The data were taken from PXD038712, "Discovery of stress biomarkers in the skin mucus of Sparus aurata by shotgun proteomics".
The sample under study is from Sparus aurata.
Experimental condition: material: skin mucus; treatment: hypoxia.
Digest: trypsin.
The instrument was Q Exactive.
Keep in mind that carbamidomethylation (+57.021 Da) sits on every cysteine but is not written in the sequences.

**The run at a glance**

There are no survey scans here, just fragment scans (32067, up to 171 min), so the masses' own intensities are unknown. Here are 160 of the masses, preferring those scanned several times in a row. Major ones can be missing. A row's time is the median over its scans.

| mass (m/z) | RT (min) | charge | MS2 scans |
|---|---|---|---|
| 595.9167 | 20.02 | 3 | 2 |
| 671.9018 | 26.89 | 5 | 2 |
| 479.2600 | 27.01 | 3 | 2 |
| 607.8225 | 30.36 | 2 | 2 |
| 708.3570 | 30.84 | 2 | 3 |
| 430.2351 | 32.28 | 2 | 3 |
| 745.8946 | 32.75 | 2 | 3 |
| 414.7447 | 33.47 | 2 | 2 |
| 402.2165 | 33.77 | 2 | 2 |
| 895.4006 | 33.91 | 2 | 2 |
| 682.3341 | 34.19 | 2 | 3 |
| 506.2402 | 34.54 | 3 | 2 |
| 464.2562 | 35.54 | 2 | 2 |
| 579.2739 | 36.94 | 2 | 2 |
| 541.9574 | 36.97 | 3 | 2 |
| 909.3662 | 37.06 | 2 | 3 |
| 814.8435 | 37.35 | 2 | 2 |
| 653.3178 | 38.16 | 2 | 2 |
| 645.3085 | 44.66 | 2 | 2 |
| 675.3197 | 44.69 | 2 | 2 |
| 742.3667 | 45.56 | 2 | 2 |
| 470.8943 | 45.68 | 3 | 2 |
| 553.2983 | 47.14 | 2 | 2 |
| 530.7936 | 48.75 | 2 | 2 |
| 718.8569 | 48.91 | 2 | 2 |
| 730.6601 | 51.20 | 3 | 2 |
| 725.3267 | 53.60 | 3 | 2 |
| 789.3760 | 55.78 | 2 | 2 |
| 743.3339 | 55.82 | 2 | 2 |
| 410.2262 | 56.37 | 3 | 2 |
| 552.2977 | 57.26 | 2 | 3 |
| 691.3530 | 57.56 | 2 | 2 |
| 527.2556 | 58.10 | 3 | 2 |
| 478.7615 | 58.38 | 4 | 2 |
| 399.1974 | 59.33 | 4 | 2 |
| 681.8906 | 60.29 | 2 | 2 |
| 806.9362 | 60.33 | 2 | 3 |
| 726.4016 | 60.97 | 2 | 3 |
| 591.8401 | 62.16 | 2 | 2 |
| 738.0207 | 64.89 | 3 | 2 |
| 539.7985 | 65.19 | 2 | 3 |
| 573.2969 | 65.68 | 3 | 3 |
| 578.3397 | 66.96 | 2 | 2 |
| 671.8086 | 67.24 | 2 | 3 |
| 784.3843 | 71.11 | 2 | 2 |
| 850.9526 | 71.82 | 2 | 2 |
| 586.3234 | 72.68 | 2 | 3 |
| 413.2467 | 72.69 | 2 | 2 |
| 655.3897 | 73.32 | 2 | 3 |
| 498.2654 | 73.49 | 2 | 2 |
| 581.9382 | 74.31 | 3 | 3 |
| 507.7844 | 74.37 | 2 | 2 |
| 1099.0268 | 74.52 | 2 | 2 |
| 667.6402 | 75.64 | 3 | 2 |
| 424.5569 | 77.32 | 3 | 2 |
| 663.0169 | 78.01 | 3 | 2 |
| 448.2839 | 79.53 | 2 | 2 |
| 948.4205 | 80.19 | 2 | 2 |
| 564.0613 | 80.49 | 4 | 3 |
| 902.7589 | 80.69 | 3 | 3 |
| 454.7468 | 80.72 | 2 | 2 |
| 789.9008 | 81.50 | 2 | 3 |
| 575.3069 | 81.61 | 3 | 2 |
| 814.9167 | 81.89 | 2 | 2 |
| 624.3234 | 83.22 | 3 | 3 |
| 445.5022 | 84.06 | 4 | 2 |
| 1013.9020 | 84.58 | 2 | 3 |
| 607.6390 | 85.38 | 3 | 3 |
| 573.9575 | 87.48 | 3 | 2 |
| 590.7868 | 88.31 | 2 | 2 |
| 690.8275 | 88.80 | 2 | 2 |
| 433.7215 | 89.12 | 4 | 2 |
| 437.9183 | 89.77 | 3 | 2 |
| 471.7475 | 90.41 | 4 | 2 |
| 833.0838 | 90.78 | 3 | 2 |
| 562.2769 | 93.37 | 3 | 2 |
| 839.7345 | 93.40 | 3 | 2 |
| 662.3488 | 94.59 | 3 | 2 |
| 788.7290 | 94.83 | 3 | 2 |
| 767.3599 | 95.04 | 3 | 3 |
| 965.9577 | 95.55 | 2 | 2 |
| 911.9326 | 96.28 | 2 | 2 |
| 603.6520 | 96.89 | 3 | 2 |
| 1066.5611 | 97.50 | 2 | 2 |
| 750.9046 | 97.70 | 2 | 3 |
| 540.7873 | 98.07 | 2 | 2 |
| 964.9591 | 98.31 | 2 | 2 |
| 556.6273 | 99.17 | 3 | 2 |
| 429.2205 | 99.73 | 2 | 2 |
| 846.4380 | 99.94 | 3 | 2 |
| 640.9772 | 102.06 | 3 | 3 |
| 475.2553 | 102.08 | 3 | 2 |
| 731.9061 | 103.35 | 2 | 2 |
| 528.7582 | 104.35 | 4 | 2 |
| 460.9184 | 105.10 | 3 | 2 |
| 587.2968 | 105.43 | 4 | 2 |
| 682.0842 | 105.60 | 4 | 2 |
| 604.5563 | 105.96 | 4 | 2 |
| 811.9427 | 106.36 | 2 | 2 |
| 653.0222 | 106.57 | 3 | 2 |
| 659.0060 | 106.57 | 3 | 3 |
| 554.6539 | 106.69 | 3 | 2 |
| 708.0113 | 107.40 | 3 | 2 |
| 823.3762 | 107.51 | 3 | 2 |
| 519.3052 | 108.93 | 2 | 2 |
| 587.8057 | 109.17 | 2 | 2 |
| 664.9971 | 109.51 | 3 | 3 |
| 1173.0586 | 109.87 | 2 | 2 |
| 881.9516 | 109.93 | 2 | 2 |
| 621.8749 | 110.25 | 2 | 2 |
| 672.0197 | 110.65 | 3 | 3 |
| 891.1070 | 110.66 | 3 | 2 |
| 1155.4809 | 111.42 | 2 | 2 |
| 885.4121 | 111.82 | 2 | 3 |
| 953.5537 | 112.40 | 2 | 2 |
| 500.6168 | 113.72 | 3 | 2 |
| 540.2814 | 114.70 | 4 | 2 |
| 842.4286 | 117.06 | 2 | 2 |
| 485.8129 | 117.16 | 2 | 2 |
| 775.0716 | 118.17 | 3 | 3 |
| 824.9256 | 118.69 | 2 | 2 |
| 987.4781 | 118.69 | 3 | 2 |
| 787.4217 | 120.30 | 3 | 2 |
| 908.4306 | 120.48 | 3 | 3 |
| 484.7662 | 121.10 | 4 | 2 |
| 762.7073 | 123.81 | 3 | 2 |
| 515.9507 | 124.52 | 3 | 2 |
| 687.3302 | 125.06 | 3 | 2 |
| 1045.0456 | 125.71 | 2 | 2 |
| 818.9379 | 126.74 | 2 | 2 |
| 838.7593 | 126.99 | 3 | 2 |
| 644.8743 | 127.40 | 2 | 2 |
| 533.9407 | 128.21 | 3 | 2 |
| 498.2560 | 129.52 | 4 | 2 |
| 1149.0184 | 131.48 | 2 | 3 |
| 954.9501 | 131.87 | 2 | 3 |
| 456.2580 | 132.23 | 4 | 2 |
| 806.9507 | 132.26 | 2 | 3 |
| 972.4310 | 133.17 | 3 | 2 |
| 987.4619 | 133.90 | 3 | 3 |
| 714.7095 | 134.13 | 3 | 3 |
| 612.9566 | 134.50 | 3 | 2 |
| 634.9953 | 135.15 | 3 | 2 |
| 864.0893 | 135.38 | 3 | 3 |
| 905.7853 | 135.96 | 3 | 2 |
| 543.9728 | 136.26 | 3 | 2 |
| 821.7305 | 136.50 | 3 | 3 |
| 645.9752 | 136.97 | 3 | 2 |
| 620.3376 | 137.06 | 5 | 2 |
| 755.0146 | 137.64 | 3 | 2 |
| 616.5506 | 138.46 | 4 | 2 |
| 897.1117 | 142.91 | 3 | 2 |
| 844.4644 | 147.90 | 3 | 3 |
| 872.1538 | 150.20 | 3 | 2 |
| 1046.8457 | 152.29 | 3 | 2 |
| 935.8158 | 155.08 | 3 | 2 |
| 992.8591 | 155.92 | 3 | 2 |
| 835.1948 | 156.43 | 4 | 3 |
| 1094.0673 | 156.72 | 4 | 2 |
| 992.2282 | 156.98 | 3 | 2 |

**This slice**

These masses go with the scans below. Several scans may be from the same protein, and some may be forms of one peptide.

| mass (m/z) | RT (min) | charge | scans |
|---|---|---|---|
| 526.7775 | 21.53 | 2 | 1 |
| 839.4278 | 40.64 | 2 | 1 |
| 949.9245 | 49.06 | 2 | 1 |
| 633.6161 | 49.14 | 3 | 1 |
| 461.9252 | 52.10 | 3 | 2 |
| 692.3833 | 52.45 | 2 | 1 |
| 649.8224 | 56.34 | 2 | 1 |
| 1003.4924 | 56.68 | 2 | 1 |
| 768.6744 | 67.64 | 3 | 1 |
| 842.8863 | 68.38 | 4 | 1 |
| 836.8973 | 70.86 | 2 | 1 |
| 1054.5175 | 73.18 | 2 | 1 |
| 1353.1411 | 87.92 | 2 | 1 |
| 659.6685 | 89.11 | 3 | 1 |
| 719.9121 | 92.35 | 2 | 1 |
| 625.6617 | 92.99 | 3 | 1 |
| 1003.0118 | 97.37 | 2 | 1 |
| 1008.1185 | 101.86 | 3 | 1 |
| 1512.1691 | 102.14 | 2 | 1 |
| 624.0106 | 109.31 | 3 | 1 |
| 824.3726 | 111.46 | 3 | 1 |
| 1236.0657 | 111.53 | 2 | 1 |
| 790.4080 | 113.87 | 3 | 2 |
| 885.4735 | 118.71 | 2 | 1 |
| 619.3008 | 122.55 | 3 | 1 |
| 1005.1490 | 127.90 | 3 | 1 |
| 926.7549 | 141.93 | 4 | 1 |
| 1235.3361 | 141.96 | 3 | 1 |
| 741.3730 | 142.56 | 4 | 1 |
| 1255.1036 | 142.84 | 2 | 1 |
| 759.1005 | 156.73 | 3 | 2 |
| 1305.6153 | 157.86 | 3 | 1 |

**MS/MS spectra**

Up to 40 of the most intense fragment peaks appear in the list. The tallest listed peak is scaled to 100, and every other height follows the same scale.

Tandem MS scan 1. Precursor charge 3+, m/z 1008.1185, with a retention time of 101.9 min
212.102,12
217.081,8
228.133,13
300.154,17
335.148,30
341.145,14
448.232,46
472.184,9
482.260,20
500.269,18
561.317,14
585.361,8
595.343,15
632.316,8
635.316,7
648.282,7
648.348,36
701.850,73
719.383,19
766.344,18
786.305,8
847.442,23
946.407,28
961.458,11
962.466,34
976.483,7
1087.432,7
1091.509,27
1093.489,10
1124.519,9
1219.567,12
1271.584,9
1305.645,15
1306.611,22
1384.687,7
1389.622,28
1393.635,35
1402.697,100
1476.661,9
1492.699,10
Explained peaks:
y3: 448.232
y5: 648.348
y12: 1393.635
y8: 962.466
y2: 335.148
y9: 1091.509
y7: 847.442
y11: 1306.611
y6: 719.383
y4: 561.317
PNE internal: 341.145
b2: 228.133
PN internal: 212.102
y10: 1219.567
y13: 1492.699
PNEM internal: 472.184
ES internal: 217.081
Peptide call: NLPNEMANETAESEVSSQEDQASIICR
ID confidence: 99%
Likely co-fragmented peptide: GEHTQNVPLSVTLATSPAQFPNSPDSSDK/3 at m/z 1008.83, with y6 648.282, b7 766.344, y9 946.407, b9 976.483, y13 1389.622, y14 1476.661

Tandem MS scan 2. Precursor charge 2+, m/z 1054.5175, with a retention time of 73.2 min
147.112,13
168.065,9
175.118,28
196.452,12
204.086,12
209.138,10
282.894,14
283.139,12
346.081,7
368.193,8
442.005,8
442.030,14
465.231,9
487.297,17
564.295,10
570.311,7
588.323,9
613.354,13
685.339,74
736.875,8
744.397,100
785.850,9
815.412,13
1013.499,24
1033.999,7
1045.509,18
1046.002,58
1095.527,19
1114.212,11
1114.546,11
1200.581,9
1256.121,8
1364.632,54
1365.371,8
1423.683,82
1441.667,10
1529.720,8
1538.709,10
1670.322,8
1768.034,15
Explained peaks:
y7: 744.397
y14: 1423.683
b5: 685.339
p-NH3++: 1046.002
b12: 1364.632
y1: 175.118
y10: 1013.499
b9: 1095.527
p-H2O++: 1045.509
y4: 487.297
PNA internal: 283.139
y15: 1538.709
b4: 570.311
Peptide call: NWLRDPNAQPGDAGEQAIR
ID confidence: 90%

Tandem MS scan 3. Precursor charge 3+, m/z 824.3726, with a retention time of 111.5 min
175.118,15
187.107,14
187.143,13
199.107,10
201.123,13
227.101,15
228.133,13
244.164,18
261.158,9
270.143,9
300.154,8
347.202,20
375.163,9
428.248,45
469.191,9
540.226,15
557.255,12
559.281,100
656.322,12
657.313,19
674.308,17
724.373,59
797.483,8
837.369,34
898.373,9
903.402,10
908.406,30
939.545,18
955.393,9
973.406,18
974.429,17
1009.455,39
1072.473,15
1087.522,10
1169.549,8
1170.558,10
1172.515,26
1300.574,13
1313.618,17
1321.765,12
Explained peaks:
y5: 559.281
y9: 1009.455
y7: 837.369
y8: 908.406
y10: 1172.515
y3: 347.202
b9: 973.406
y6: 674.308
b10: 1072.473
y1: 175.118
b5-NH3: 540.226
y11: 1300.574
VQ internal: 228.133
b5: 557.255
b6: 656.322
b9-H2O: 955.393
b4-NH3: 469.191
DLA internal: 300.154
Peptide call: QEDLAVDSDVVQYTAYDPDTAR
ID confidence: 90%

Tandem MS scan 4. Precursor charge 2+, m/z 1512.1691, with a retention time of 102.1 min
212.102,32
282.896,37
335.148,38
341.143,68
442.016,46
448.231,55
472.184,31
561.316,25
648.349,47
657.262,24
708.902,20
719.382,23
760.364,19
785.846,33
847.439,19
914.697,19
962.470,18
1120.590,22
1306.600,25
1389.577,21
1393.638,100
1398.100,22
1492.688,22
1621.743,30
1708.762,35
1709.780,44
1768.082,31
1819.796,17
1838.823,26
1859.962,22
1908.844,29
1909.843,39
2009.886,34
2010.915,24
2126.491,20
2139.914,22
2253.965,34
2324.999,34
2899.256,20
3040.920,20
Against scan 1, this peptide measures about 0.99 Da heavier. Recurring here: scan 1's y4, y5, y6, y7, y8, y11, y12 and y13.
Explained peaks:
y12: 1393.638
PNE internal: 341.143
y3: 448.231
y5: 648.349
y15 13C: 1709.780
y17 13C: 1909.843
y2: 335.148
y15: 1708.762
y21: 2324.999
y20: 2253.965
y18: 2009.886
PN internal: 212.102
PNEM internal: 472.184
y14: 1621.743
y17: 1908.844
y4: 561.316
y11: 1306.600
y6: 719.382
y13: 1492.688
y25-H2O++: 1389.577
y7: 847.439
y8: 962.470
y16-H2O: 1819.796
Peptide call: NLPNEMAN[+0.9840]ETAESEVSSQEDQASIICR
ID confidence: 75%
Other candidates: NLPNEMANETAESEVSSQEDQASIICR picked at isotope +1 (prob. 10%)
A deamidated peptide is hard to tell from a heavier isotope of the unmodified one.

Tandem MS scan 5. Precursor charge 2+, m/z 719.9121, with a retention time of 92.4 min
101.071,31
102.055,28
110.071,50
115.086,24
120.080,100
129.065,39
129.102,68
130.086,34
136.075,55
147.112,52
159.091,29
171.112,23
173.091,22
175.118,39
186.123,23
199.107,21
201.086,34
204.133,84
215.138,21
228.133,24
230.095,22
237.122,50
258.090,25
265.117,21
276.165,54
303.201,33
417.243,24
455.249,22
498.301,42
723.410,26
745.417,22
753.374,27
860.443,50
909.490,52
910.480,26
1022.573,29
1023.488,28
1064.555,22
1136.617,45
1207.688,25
Explained peaks:
y2: 204.133
y1-H2O: 129.102
y1: 147.112
b8: 909.490
b10: 1136.617
b4: 498.301
y1-NH3: 130.086
y3: 303.201
imm. W: 159.091
b9: 1022.573
b7: 723.410
y4: 417.243
y2-H2O: 186.123
b8++: 455.249
Peptide call: IIRDPAGWLNVGK
ID confidence: 99%

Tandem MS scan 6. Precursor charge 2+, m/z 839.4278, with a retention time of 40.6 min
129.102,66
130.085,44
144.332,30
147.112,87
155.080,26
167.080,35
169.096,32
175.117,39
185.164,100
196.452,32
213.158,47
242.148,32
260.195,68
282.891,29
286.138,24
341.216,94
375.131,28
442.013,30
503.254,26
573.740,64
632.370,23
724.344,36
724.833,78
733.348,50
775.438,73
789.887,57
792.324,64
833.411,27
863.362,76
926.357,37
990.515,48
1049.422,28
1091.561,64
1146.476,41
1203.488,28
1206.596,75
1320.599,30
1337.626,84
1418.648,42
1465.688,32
Explained peaks:
a2: 185.164
b3: 341.216
y1: 147.112
y11: 1337.626
y12-NH3++: 724.833
y10: 1206.596
y2: 260.195
y1-H2O: 129.102
y9: 1091.561
y13++: 789.887
y12++: 733.348
y8: 990.515
b2: 213.158
y1-NH3: 130.085
b12: 1418.648
y12-H2O++: 724.344
y12: 1465.688
LQ internal: 242.148
y11-NH3: 1320.599
QMD internal: 375.131
y5: 632.370
Peptide call: VLQMDTTQERSEIK
ID confidence: 99%

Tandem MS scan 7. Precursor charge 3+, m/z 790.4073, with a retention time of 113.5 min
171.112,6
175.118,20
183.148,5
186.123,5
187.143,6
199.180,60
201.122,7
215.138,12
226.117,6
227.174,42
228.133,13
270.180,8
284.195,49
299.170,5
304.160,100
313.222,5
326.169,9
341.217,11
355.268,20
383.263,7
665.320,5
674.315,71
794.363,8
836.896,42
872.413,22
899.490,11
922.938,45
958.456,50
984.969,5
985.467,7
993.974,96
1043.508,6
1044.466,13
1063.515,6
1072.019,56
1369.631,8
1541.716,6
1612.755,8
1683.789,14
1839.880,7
Explained peaks:
y2: 304.160
y18++: 993.974
y11++: 674.315
a2: 199.180
y20++: 1072.019
y17++: 958.456
b3: 284.195
y16++: 922.938
y14++: 836.896
b2: 227.174
y15++: 872.413
a4: 355.268
y1: 175.118
GVA internal: 228.133
LGVA internal: 341.217
PLD internal: 326.169
y6: 794.363
LGV internal: 270.180
b4: 383.263
y18-NH3++: 985.467
LG internal: 171.112
y19++: 1043.508
y20-NH3++: 1063.515
y5: 665.320
GVAA internal: 299.170
y18-H2O++: 984.969
Peptide call: LLGVAATAPLDAPNRDEVFDER
ID confidence: 99%

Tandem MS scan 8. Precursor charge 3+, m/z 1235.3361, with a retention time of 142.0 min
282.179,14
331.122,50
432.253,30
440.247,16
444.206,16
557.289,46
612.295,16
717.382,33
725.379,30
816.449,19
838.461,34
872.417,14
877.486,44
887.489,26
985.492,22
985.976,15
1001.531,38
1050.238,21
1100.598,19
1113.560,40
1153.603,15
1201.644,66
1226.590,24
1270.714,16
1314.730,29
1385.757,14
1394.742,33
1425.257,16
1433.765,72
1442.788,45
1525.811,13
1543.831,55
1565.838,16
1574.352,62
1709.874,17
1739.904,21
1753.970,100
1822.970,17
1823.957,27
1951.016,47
Explained peaks:
y17: 1753.970
b13: 1433.765
y11: 1201.644
y29++: 1574.352
y15: 1543.831
SQD internal: 331.122
b17: 1951.016
b5: 557.289
y14: 1442.788
y17++: 877.486
y9: 1001.531
b8: 838.461
y6: 717.382
y3: 432.253
b7: 725.379
y12: 1314.730
y8: 887.489
y10: 1100.598
y7: 816.449
b15: 1709.874
b16: 1822.970
LSQD internal: 444.206
y29-NH3++: 1565.838
y23++: 1270.714
QPIT internal: 440.247
y26-NH3++: 1425.257
y13: 1385.757
PAL internal: 282.179
y28++: 1525.811
Peptide call: ILSQDPALPNDRLFEIQPITGAITVNAVGLDREK
ID confidence: 99%

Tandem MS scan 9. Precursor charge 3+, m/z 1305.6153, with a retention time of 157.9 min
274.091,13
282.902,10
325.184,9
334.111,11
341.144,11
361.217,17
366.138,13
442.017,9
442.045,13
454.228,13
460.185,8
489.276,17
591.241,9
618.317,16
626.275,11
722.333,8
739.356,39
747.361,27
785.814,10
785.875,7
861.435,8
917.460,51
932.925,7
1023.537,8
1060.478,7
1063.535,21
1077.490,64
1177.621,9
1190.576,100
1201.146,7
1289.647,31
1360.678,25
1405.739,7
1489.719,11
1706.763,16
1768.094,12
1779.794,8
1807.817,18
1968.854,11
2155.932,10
Explained peaks:
y10: 1190.576
y9: 1077.490
y8: 917.460
b7: 739.356
y11: 1289.647
y6: 747.361
y12: 1360.678
b10: 1063.535
y16: 1807.817
y3: 361.217
y4: 489.276
y15: 1706.763
y5: 618.317
PNEL internal: 454.228
PNE internal: 341.144
y13: 1489.719
b6: 626.275
LPN internal: 325.184
b7-NH3: 722.333
CEAV internal: 460.185
Peptide call: DLGPNELPNIINTLQEWCTGCEAVLCGIEEQVSR
ID confidence: 90%

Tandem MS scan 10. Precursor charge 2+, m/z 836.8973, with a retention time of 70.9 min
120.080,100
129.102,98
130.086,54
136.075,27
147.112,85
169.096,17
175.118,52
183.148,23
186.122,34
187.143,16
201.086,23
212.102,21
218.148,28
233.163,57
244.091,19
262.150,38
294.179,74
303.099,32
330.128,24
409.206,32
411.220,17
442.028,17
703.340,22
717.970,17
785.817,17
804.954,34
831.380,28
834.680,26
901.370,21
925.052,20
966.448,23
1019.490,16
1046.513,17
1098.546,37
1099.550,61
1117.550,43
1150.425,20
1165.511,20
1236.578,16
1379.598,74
Explained peaks:
imm. F: 120.080
y1-H2O: 129.102
y1: 147.112
b12: 1379.598
y2: 294.179
y1-NH3: 130.086
y3: 409.206
b7: 831.380
imm. Y: 136.075
b10: 1165.511
Peptide call: SERTELDNYGVDFK
ID confidence: 90%

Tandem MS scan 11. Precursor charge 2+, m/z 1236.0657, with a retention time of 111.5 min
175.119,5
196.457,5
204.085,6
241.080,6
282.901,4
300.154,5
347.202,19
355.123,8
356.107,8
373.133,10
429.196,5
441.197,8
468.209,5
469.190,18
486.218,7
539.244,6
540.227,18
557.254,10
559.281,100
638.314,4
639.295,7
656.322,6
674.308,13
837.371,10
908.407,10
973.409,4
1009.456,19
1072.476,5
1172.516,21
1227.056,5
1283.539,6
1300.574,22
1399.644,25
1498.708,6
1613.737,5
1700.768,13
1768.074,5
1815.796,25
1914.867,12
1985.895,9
The same neutral mass as scan 3, in a different charge state and at about the same time. The peaks in common include that scan's y3, y5, y6, y7, y8, y9, y10 and y11.
Explained peaks:
y5: 559.281
y12: 1399.644
y16: 1815.796
y11: 1300.574
y10: 1172.516
y9: 1009.456
y3: 347.202
b5-NH3: 540.227
b4-NH3: 469.190
y15: 1700.768
y6: 674.308
y17: 1914.867
y8: 908.407
b5: 557.254
b3: 373.133
y7: 837.371
y18: 1985.895
b3-H2O: 355.123
b3-NH3: 356.107
b4: 486.218
b6-NH3: 639.295
b6: 656.322
b5-H2O: 539.244
y11-NH3: 1283.539
b2-NH3: 241.080
y13: 1498.708
y14: 1613.737
p-H2O++: 1227.056
b4-H2O: 468.209
EDLA internal: 429.196
DLA internal: 300.154
y1: 175.119
b10: 1072.476
b9: 973.409
b6-H2O: 638.314
Peptide call: QEDLAVDSDVVQYTAYDPDTAR
ID confidence: 99%

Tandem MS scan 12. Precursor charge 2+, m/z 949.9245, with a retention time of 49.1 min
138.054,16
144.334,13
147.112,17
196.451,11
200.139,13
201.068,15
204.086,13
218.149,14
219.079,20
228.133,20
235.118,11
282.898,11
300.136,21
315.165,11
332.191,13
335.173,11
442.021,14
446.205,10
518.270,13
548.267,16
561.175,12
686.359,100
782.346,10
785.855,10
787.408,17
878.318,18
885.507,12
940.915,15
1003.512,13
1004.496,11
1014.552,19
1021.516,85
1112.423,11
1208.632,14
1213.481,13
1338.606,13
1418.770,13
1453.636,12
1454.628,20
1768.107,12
Explained peaks:
y6: 686.359
y9: 1021.516
b3-H2O: 300.136
y13 13C: 1454.628
VQ internal: 228.133
b2: 219.079
b8: 878.318
y7: 787.408
y1: 147.112
p-H2O++: 940.915
b2-H2O: 201.068
y2: 218.149
y4: 518.270
b11: 1213.481
y3: 332.191
y12: 1338.606
y9-H2O: 1003.512
y2-H2O: 200.139
y13: 1453.636
b10: 1112.423
y9-NH3: 1004.496
y3-NH3: 315.165
PH internal: 235.118
b4: 446.205
y14-H2O++: 782.346
Peptide call: MSVQDSDDPHTPAWNAK
ID confidence: 99%

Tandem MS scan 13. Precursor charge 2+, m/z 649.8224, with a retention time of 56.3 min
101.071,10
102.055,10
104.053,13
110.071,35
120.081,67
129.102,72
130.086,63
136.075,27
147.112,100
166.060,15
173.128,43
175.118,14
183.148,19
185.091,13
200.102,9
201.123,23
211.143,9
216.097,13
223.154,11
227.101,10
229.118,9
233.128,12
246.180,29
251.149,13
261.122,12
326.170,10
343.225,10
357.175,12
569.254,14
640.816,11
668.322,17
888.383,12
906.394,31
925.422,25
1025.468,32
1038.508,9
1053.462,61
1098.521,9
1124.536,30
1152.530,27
Explained peaks:
y1: 147.112
y1-H2O: 129.102
imm. F: 120.081
y1-NH3: 130.086
b9: 1053.462
a2: 173.128
a9: 1025.468
b8: 906.394
a10: 1124.536
y2: 246.180
b10: 1152.530
b2: 201.123
imm. M: 104.053
b8-H2O: 888.383
p-H2O++: 640.816
imm. E: 102.055
y9: 1098.521
Peptide call: SLMDRESSFVK
ID confidence: 90%

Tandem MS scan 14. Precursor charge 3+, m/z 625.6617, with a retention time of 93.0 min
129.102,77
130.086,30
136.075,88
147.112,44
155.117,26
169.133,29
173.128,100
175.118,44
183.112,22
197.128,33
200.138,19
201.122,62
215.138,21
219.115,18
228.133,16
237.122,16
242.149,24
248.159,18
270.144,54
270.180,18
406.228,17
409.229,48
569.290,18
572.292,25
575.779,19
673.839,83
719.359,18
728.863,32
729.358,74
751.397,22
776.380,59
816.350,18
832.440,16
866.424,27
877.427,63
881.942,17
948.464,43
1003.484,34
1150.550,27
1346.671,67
Explained peaks:
a2: 173.128
y12++: 673.839
y1-H2O: 129.102
y13-NH3++: 729.358
y12: 1346.671
b2: 201.122
b3-H2O: 270.144
y1: 147.112
y9: 1003.484
PV internal: 197.128
y13-H2O++: 728.863
y1-NH3: 130.086
PV-CO internal: 169.133
y8: 866.424
y10: 1150.550
IQ internal: 242.149
b2-H2O: 183.112
y7: 751.397
TL internal: 215.138
y10++: 575.779
y2: 248.159
y4: 406.228
Peptide call: ISSIQPVFHDTLMGTTK
ID confidence: 99%
Likely co-fragmented peptide: TPSSPVSCLATGFYPHR/3 at m/z 626.30, with y1 175.118, y3 409.229, b6 569.290, y4 572.292, y5 719.359, y6 776.380, b8 816.350, y7 877.427, y8 948.464

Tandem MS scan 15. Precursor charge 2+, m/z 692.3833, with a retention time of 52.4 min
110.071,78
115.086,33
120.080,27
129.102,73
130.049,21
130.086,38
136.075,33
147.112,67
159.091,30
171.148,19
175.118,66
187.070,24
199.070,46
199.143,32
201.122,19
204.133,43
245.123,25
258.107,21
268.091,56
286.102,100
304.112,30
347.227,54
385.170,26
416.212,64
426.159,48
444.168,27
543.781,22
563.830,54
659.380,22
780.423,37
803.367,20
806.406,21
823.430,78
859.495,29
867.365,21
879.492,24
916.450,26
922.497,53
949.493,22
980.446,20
Explained peaks:
imm. H: 110.071
y1-H2O: 129.102
y1: 147.112
y4: 416.212
y2: 204.133
y1-NH3: 130.086
imm. Y: 136.075
b2: 199.143
y9: 949.493
y10++: 543.781
a2: 171.148
Peptide call: VVVHYVGTLPDGK
ID confidence: 90%

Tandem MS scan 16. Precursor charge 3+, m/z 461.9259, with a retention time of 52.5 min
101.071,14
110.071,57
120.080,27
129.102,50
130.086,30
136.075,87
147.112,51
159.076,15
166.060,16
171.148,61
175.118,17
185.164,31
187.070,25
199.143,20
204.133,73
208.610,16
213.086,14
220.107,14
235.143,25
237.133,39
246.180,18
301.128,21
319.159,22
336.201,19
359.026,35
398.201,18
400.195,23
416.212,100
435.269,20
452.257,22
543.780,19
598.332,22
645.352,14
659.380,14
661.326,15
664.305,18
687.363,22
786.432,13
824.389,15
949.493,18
The same neutral mass as scan 15, at another charge and at about the same time. Shared peaks include that scan's b2, y1, y2, y4, y9 and y10++.
Explained peaks:
y4: 416.212
imm. Y: 136.075
y2: 204.133
a2: 171.148
imm. H: 110.071
y1: 147.112
y1-H2O: 129.102
VH internal: 237.133
y1-NH3: 130.086
VHY internal: 400.195
b5: 598.332
y7: 687.363
y3: 319.159
HY internal: 301.128
b2: 199.143
b4: 435.269
y10++: 543.780
VVH internal: 336.201
y9: 949.493
y4-H2O: 398.201
y4++: 208.610
GT internal: 159.076
PD internal: 213.086
y8: 786.432
Peptide call: VVVHYVGTLPDGK
ID confidence: 99%

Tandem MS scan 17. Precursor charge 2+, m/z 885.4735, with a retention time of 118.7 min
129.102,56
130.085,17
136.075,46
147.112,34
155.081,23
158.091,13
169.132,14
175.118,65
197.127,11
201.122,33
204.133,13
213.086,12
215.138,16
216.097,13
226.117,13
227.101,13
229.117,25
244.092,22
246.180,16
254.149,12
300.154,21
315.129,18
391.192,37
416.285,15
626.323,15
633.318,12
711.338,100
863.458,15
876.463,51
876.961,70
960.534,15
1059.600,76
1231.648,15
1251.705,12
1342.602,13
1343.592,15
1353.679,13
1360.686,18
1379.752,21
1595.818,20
Explained peaks:
b7: 711.338
y9: 1059.600
p-NH3++: 876.961
y1: 175.118
p-H2O++: 876.463
y3: 391.192
b2: 155.081
b13: 1379.752
b15: 1595.818
y12: 1360.686
LT internal: 215.138
y11: 1231.648
y8: 960.534
PV-CO internal: 169.132
y1-NH3: 158.091
y5: 633.318
b3: 254.149
PV internal: 197.127
Peptide call: GPVREGDVLTLLESER
ID confidence: 99%

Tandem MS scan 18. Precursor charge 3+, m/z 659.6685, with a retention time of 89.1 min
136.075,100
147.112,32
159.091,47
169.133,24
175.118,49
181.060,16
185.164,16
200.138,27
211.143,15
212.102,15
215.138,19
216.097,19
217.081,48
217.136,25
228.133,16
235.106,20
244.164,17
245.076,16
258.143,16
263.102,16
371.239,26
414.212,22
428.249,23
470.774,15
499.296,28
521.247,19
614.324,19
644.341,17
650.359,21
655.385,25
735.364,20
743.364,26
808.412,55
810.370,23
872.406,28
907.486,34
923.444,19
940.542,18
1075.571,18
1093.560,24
Explained peaks:
y1: 175.118
a2: 217.081
y7: 872.406
y4: 499.296
y6: 743.364
y3: 371.239
y5: 614.324
b2: 245.076
Peptide call: DEPLIHSVTLEEDQPVR
ID confidence: 90%

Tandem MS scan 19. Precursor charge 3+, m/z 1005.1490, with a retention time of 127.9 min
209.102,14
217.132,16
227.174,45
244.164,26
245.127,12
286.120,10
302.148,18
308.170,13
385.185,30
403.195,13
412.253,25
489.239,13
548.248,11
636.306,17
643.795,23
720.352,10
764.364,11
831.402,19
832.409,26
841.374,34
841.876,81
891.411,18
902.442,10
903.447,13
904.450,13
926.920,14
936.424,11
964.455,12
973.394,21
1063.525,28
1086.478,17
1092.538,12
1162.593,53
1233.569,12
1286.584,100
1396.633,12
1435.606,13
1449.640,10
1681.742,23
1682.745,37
Explained peaks:
y11: 1286.584
b10: 1162.593
b2: 227.174
b9: 1063.525
b7-NH3: 832.409
y2: 244.164
y4: 412.253
y11++: 643.795
PFG internal: 302.148
PF-CO internal: 217.132
PFGT internal: 403.195
PF internal: 245.127
b8: 964.455
y12: 1449.640
Peptide call: LLSEKYDDVVPFGTYPEEQFDEPAPK
ID confidence: 90%

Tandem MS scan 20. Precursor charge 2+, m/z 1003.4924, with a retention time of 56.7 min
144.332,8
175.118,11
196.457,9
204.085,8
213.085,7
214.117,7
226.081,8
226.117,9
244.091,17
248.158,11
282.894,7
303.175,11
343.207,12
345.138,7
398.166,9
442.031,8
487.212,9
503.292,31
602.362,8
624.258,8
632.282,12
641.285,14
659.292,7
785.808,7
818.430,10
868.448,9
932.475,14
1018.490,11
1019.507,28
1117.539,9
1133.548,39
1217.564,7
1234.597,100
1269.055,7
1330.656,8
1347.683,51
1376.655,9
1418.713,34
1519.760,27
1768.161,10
Explained peaks:
y11: 1234.597
y12: 1347.683
y10: 1133.548
y13: 1418.713
y4: 503.292
y9: 1019.507
y14: 1519.760
NE internal: 244.091
y8: 932.475
b7-H2O: 641.285
y1: 175.118
y2: 303.175
y7: 818.430
b3-H2O: 226.117
b5: 487.212
y12-NH3: 1330.656
y5: 602.362
NE-H2O internal: 226.081
VN internal: 214.117
y11-NH3: 1217.564
b7: 659.292
NET internal: 345.138
Peptide call: GSVNETAITNSNSEVSIQR
ID confidence: 99%

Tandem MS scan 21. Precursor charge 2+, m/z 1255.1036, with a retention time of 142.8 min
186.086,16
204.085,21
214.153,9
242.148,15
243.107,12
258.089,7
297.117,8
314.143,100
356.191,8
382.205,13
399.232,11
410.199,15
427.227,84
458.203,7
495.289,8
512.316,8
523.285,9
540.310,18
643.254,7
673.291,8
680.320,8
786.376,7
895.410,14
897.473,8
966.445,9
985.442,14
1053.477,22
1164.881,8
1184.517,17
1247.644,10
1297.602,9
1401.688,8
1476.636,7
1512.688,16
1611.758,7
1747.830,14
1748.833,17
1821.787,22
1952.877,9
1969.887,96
Explained peaks:
b3: 314.143
y18: 1969.887
b4: 427.227
y10: 1053.477
b5: 540.310
y11: 1184.517
y14: 1512.688
b2: 186.086
b4-NH3: 410.199
QI internal: 242.148
y18++: 985.442
y8: 895.410
NQ internal: 243.107
a4: 399.232
b5-NH3: 523.285
QI-CO internal: 214.153
y9: 966.445
y12: 1297.602
y6: 680.320
a5: 512.316
NQI internal: 356.191
b3-NH3: 297.117
PCTVSQ internal: 673.291
y15: 1611.758
PCTV internal: 458.203
PC internal: 258.089
Peptide call: ANQIIPCTVSQLMSASQADEAFK
ID confidence: 98%

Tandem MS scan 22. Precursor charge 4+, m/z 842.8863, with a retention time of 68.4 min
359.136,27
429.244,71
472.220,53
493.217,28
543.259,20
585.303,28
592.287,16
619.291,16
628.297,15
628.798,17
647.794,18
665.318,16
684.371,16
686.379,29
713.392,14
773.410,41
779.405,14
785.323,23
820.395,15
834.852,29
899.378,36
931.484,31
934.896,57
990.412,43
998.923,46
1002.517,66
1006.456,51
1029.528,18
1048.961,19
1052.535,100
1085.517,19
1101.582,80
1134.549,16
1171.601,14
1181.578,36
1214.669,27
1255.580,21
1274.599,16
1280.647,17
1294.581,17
Explained peaks:
y16++: 934.896
y9: 1006.456
y17++: 998.923
y17-NH3++: 990.412
y15++: 899.378
y14++: 834.852
y4: 493.217
y13++: 785.323
b12-H2O: 1255.580
b10++: 543.259
b10: 1085.517
y11++: 647.794
y11: 1294.581
b12-H2O++ 13C: 628.798
y5: 592.287
y10: 1134.549
y7: 820.395
b12-H2O++: 628.297
b7: 713.392
Peptide call: VADTRGLEQDSTVQAEVCDCKGEEVVCTGR
ID confidence: 90%

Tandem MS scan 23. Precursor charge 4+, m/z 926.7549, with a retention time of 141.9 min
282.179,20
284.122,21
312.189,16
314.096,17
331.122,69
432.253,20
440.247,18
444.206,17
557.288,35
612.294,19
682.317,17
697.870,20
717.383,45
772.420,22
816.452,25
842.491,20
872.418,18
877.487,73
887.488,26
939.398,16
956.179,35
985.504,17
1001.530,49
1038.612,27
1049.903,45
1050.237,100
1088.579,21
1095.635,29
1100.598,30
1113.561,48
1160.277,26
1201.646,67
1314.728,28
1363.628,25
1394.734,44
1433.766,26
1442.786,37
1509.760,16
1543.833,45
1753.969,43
The same neutral mass as scan 8, at another charge and at about the same time. The peaks in common include that scan's y9, y10, y11, y12, y14, y15, y17 and y17++.
Explained peaks:
y29+++ 13C: 1050.237
y17++: 877.487
SQD internal: 331.122
y11: 1201.646
y9: 1001.530
y6: 717.383
y29+++: 1049.903
y15: 1543.833
y17: 1753.969
y14: 1442.786
b5: 557.288
y26+++: 956.179
y10: 1100.598
y12: 1314.728
y8: 887.488
b13: 1433.766
y7: 816.452
y15++: 772.420
DPA internal: 284.122
PAL internal: 282.179
y3: 432.253
QPIT internal: 440.247
LSQD internal: 444.206
PIT internal: 312.189
Peptide call: ILSQDPALPNDRLFEIQPITGAITVNAVGLDREK
ID confidence: 90%

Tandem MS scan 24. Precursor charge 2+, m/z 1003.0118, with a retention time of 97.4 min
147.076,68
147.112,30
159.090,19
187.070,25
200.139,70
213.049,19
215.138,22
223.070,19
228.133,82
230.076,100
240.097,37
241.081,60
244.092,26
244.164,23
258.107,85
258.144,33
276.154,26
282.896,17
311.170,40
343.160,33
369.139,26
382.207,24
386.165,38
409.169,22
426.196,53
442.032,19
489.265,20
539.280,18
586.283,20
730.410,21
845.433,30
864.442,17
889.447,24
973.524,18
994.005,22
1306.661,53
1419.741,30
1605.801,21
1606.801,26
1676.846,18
Explained peaks:
AGE internal: 258.107
b2: 228.133
a2: 200.139
y11: 1306.661
b3-H2O: 311.170
AGE-H2O internal: 240.097
NVE internal: 343.160
y2-H2O: 258.144
y7: 845.433
y1: 147.112
y12: 1419.741
y2: 276.154
DQ internal: 244.092
y14 13C: 1606.801
GE internal: 187.070
y16++: 889.447
b4-H2O: 382.207
LT internal: 215.138
p-H2O++: 994.005
y6: 730.410
y14: 1605.801
y4: 489.265
b6: 586.283
y15: 1676.846
y8: 973.524
Peptide call: NLTAGELGEFKDQLNVEK
ID confidence: 99%

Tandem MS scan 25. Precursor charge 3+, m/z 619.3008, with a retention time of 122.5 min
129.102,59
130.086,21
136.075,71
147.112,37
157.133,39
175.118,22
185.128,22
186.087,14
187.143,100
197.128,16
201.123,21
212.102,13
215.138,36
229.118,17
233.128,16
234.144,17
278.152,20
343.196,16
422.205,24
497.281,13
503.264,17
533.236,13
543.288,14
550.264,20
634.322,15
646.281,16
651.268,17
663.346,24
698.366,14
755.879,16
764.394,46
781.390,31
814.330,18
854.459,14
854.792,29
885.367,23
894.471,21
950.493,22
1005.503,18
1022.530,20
Explained peaks:
imm. Y: 136.075
y1-H2O: 129.102
y7: 764.394
y1: 147.112
y6: 663.346
y4: 422.205
y9: 950.493
y1-NH3: 130.086
y5: 550.264
y2: 234.144
b7: 646.281
TLQ internal: 343.196
y5-NH3: 533.236
Peptide call: DGPSFAAPYSVTLQGMSK
ID confidence: 90%

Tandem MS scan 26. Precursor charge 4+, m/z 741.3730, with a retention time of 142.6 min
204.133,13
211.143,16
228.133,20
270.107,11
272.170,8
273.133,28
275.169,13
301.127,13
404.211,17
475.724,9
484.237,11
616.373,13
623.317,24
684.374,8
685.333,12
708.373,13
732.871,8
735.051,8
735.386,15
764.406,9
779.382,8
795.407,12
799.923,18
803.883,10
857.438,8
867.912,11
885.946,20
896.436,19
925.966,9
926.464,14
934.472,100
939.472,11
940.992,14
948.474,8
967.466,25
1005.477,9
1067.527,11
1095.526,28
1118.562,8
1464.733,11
Explained peaks:
y18++: 934.472
b9: 1095.526
a2: 273.133
b8: 967.466
y18+++: 623.317
y17++: 885.946
b7: 896.436
y15++: 799.923
y4: 404.211
y18-NH3++ 13C: 926.464
b2: 301.127
y3: 275.169
y2: 204.133
b5: 685.333
a9: 1067.527
b8++: 484.237
a8: 939.472
PGD internal: 270.107
y14++: 764.406
b8-NH3++: 475.724
y18-NH3++: 925.966
y16++: 857.438
Peptide call: NWLRDPNAQPGDAGEQAIRQILDEAGK
ID confidence: 99%

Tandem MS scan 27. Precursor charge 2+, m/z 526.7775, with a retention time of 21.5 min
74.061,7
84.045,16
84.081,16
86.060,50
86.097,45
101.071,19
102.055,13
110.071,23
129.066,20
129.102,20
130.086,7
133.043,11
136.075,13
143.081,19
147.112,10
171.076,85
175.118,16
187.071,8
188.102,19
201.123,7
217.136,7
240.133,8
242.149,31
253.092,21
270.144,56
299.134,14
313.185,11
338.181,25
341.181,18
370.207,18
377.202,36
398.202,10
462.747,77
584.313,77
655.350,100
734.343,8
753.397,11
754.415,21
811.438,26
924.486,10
Explained peaks:
y7++: 462.747
imm. L/I: 86.097
b2: 242.149
a1: 101.071
imm. Q-NH3: 84.045
y1: 175.118
y7: 924.486
Peptide call: QIMRFAMR
ID confidence: 65%

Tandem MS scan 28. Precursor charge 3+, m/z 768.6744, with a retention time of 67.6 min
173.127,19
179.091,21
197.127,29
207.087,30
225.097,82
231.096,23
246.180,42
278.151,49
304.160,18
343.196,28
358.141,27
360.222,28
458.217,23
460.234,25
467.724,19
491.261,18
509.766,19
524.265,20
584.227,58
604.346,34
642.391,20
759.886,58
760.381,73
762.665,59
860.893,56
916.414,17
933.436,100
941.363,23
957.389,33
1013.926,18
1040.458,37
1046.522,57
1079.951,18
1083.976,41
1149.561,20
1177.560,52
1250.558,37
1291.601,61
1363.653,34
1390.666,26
Explained peaks:
b2: 225.097
p-H2O+++: 762.665
b5: 584.227
y14++: 860.893
y2: 278.151
y18++: 1083.976
y17++: 1040.458
y10: 1250.558
y11: 1363.653
b16++: 957.389
b2-H2O: 207.087
EPM internal: 358.141
y7++: 460.234
TE internal: 231.096
b8: 941.363
b17++: 1013.926
y15-H2O++: 916.414
Peptide call: HSTEEPMELSEDERNELMK
ID confidence: 90%
Likely co-fragmented peptide: QIREYQDLMNVK/2 at m/z 768.90, with y2 246.180, y3 360.222, y4 491.261, y5 604.346, b7 933.436, b8 1046.522, b9 1177.560, b10 1291.601, b11 1390.666

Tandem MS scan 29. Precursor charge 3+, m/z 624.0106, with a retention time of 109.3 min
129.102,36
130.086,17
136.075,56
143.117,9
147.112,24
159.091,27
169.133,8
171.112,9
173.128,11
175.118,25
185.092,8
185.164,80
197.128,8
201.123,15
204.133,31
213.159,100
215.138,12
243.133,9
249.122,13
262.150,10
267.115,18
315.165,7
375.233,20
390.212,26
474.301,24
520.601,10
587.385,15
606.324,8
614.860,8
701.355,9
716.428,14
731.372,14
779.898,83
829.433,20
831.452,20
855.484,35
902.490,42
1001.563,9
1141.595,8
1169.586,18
Explained peaks:
b2: 213.159
y14++: 779.898
a2: 185.164
y1-H2O: 129.102
y2: 204.133
imm. W: 159.091
y3: 390.212
y1: 147.112
y15++: 829.433
y1-NH3: 130.086
SL internal: 201.123
y13++: 731.372
SL-CO internal: 173.128
VP-CO internal: 169.133
VP internal: 197.128
PS internal: 185.092
LNS internal: 315.165
Peptide call: VLVPSTDRNALNSLWGK
ID confidence: 90%
Likely co-fragmented peptide: NSVGADCYVADELVLSR/3 at m/z 623.30, with y1 175.118, y2 262.150, y3 375.233, y4 474.301, y5 587.385, y6 716.428, y7 831.452, y8 902.490, y9 1001.563

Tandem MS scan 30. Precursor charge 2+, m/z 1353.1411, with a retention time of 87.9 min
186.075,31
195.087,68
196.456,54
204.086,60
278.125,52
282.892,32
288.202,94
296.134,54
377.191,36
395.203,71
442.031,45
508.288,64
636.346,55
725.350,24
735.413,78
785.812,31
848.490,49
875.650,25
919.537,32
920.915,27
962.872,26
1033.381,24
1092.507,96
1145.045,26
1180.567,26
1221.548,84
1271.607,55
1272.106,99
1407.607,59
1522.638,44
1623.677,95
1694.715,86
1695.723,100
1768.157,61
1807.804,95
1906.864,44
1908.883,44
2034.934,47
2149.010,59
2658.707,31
Explained peaks:
b7: 735.413
b4: 395.203
b2: 195.087
b5: 508.288
b6: 636.346
b3: 296.134
b3-H2O: 278.125
b8: 848.490
b19-H2O: 2034.934
b4-H2O: 377.191
b9: 919.537
Peptide call: GHTVIQVLATDADEPNNYNSDLRY
ID confidence: 90%

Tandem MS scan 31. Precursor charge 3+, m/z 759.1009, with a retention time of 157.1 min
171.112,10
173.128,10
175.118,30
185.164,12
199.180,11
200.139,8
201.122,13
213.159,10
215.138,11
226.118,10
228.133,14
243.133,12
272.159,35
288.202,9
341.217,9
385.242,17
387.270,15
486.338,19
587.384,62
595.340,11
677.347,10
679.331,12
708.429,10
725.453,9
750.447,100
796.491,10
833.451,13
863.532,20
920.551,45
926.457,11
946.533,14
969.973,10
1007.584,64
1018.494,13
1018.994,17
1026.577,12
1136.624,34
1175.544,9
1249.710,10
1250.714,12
Explained peaks:
y6: 750.447
y9: 1007.584
y5: 587.384
y8: 920.551
b3: 272.159
y10: 1136.624
y1: 175.118
y7: 863.532
y4: 486.338
b4: 385.242
y3: 387.270
LN internal: 228.133
TV internal: 201.122
b10: 1026.577
EL internal: 243.133
VL-CO internal: 185.164
y11 13C: 1250.714
EL-CO internal: 215.138
b6-NH3: 595.340
b8: 796.491
y11: 1249.710
b7-NH3: 708.429
VL internal: 213.159
GI internal: 171.112
TV-CO internal: 173.128
ILN internal: 341.217
b7: 725.453
y2: 288.202
LN-CO internal: 200.139
Peptide call: TGIILNLATELESGLYTVVLR
ID confidence: 99%

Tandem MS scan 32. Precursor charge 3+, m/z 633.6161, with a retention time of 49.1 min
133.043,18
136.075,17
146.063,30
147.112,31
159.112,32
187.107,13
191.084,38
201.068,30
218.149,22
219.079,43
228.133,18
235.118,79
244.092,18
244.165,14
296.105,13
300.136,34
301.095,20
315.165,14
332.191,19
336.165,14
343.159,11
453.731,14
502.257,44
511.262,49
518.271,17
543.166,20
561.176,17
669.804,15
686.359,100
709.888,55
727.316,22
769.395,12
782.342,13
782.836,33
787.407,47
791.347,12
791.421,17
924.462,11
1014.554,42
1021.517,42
The same neutral mass as scan 12, at another charge and at about the same time. Shared peaks include scan 12's b2, y1, y2, y3, y4, y6, y7 and y9.
Explained peaks:
y6: 686.359
PH internal: 235.118
y9++: 511.262
y7: 787.407
y9-H2O++: 502.257
b2: 219.079
y9: 1021.517
a2: 191.084
b3-H2O: 300.136
y14-NH3++: 782.836
SV-CO internal: 159.112
y1: 147.112
b2-H2O: 201.068
y13++: 727.316
y2: 218.149
y3: 332.191
QD internal: 244.092
VQ internal: 228.133
y4: 518.271
y12++: 669.804
PHT internal: 336.165
y3-NH3: 315.165
y8-H2O++: 453.731
y14-H2O++: 782.342
SV internal: 187.107
y14++: 791.347
y7-H2O: 769.395
y8: 924.462
VQD internal: 343.159
Peptide call: MSVQDSDDPHTPAWNAK
ID confidence: 99%

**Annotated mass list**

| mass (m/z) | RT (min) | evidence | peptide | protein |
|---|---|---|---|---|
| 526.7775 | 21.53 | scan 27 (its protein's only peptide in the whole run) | QIMRFAMR (uncertain) | C1orf43, if the peptide is right (rests on one peptide) |
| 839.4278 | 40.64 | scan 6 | VLQMDTTQERSEIK | crybg1a |
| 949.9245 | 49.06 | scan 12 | MSVQDSDDPHTPAWNAK | CDH1 |
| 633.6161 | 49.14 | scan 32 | MSVQDSDDPHTPAWNAK | CDH1 |
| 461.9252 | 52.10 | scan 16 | VVVHYVGTLPDGK | fkbp1aa |
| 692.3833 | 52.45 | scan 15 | VVVHYVGTLPDGK | fkbp1aa |
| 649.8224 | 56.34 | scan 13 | SLMDRESSFVK | CDH1 |
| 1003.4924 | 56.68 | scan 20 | GSVNETAITNSNSEVSIQR | crybg1a |
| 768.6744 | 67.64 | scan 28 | HSTEEPMELSEDERNELMK | USP47 |
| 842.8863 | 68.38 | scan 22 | VADTRGLEQDSTVQAEVCDCKGEEVVCTGR | CDH1 |
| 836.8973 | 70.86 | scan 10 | SERTELDNYGVDFK | Si:dkey-17e16.9 (A0A671WXM6) |
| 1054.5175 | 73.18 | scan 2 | NWLRDPNAQPGDAGEQAIR | VCL |
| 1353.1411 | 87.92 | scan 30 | GHTVIQVLATDADEPNNYNSDLRY | CDH1 |
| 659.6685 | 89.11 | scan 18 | DEPLIHSVTLEEDQPVR | Alpha-2-macroglobulin-like (A0A671ULM8) |
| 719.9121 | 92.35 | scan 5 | IIRDPAGWLNVGK | CDH1 |
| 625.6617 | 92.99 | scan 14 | ISSIQPVFHDTLMGTTK | crybg1a |
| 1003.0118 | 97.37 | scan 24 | NLTAGELGEFKDQLNVEK | PYD and CARD domain containing (A0A671Y486) |
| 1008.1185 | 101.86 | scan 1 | NLPNEMANETAESEVSSQEDQASIICR | crybg1a |
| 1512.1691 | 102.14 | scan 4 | NLPNEMAN[+0.9840]ETAESEVSSQEDQASIICR (uncertain) | crybg1a |
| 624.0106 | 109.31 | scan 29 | VLVPSTDRNALNSLWGK | eif3ea |
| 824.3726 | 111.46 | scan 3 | QEDLAVDSDVVQYTAYDPDTAR | CDH1 |
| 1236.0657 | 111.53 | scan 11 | QEDLAVDSDVVQYTAYDPDTAR | CDH1 |
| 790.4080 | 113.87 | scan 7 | LLGVAATAPLDAPNRDEVFDER | VCL |
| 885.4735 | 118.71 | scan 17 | GPVREGDVLTLLESER | RPS28 |
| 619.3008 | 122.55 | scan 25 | DGPSFAAPYSVTLQGMSK | CDH1 |
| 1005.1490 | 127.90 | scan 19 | LLSEKYDDVVPFGTYPEEQFDEPAPK | Si:dkey-17e16.9 (A0A671WXM6) |
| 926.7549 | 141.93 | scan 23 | ILSQDPALPNDRLFEIQPITGAITVNAVGLDREK | CDH1 |
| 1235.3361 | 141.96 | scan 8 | ILSQDPALPNDRLFEIQPITGAITVNAVGLDREK | CDH1 |
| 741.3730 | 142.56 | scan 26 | NWLRDPNAQPGDAGEQAIRQILDEAGK | VCL |
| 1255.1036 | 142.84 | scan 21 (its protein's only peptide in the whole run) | ANQIIPCTVSQLMSASQADEAFK | RPA2 (rests on one peptide) |
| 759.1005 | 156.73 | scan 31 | TGIILNLATELESGLYTVVLR | CDH1 |
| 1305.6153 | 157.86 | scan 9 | DLGPNELPNIINTLQEWCTGCEAVLCGIEEQVSR | COPS7A |

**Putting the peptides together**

- Scans 1, 4, 6, 14 and 20: 4 peptides of Crystallin beta-gamma domain containing 1a (crybg1a, A0A671W128). These scans cover residues 491-517, 544-557, 1492-1510 and 2343-2359 of its 2667 residues.
- Scans 2, 7 and 26: 3 peptides of Vinculin (VCL, A0A671YIS2). These scans cover residues 282-308 and 608-629 of its 1066 residues.
- Scans 3, 5, 8, 11, 12, 13, 22, 23, 25, 30, 31 and 32: 9 peptides of Cadherin-1 (CDH1, A0A0E3DBY0). These scans cover residues 302-325, 327-360, 419-435, 520-541, 549-561, 570-580, 641-658 and 670-720 of its 902 residues.
- Scans 10 and 19: 2 peptides of Si:dkey-17e16.9 (LOC115573718, A0A671WXM6). These scans cover residues 33-46 and 566-591 of its 633 residues.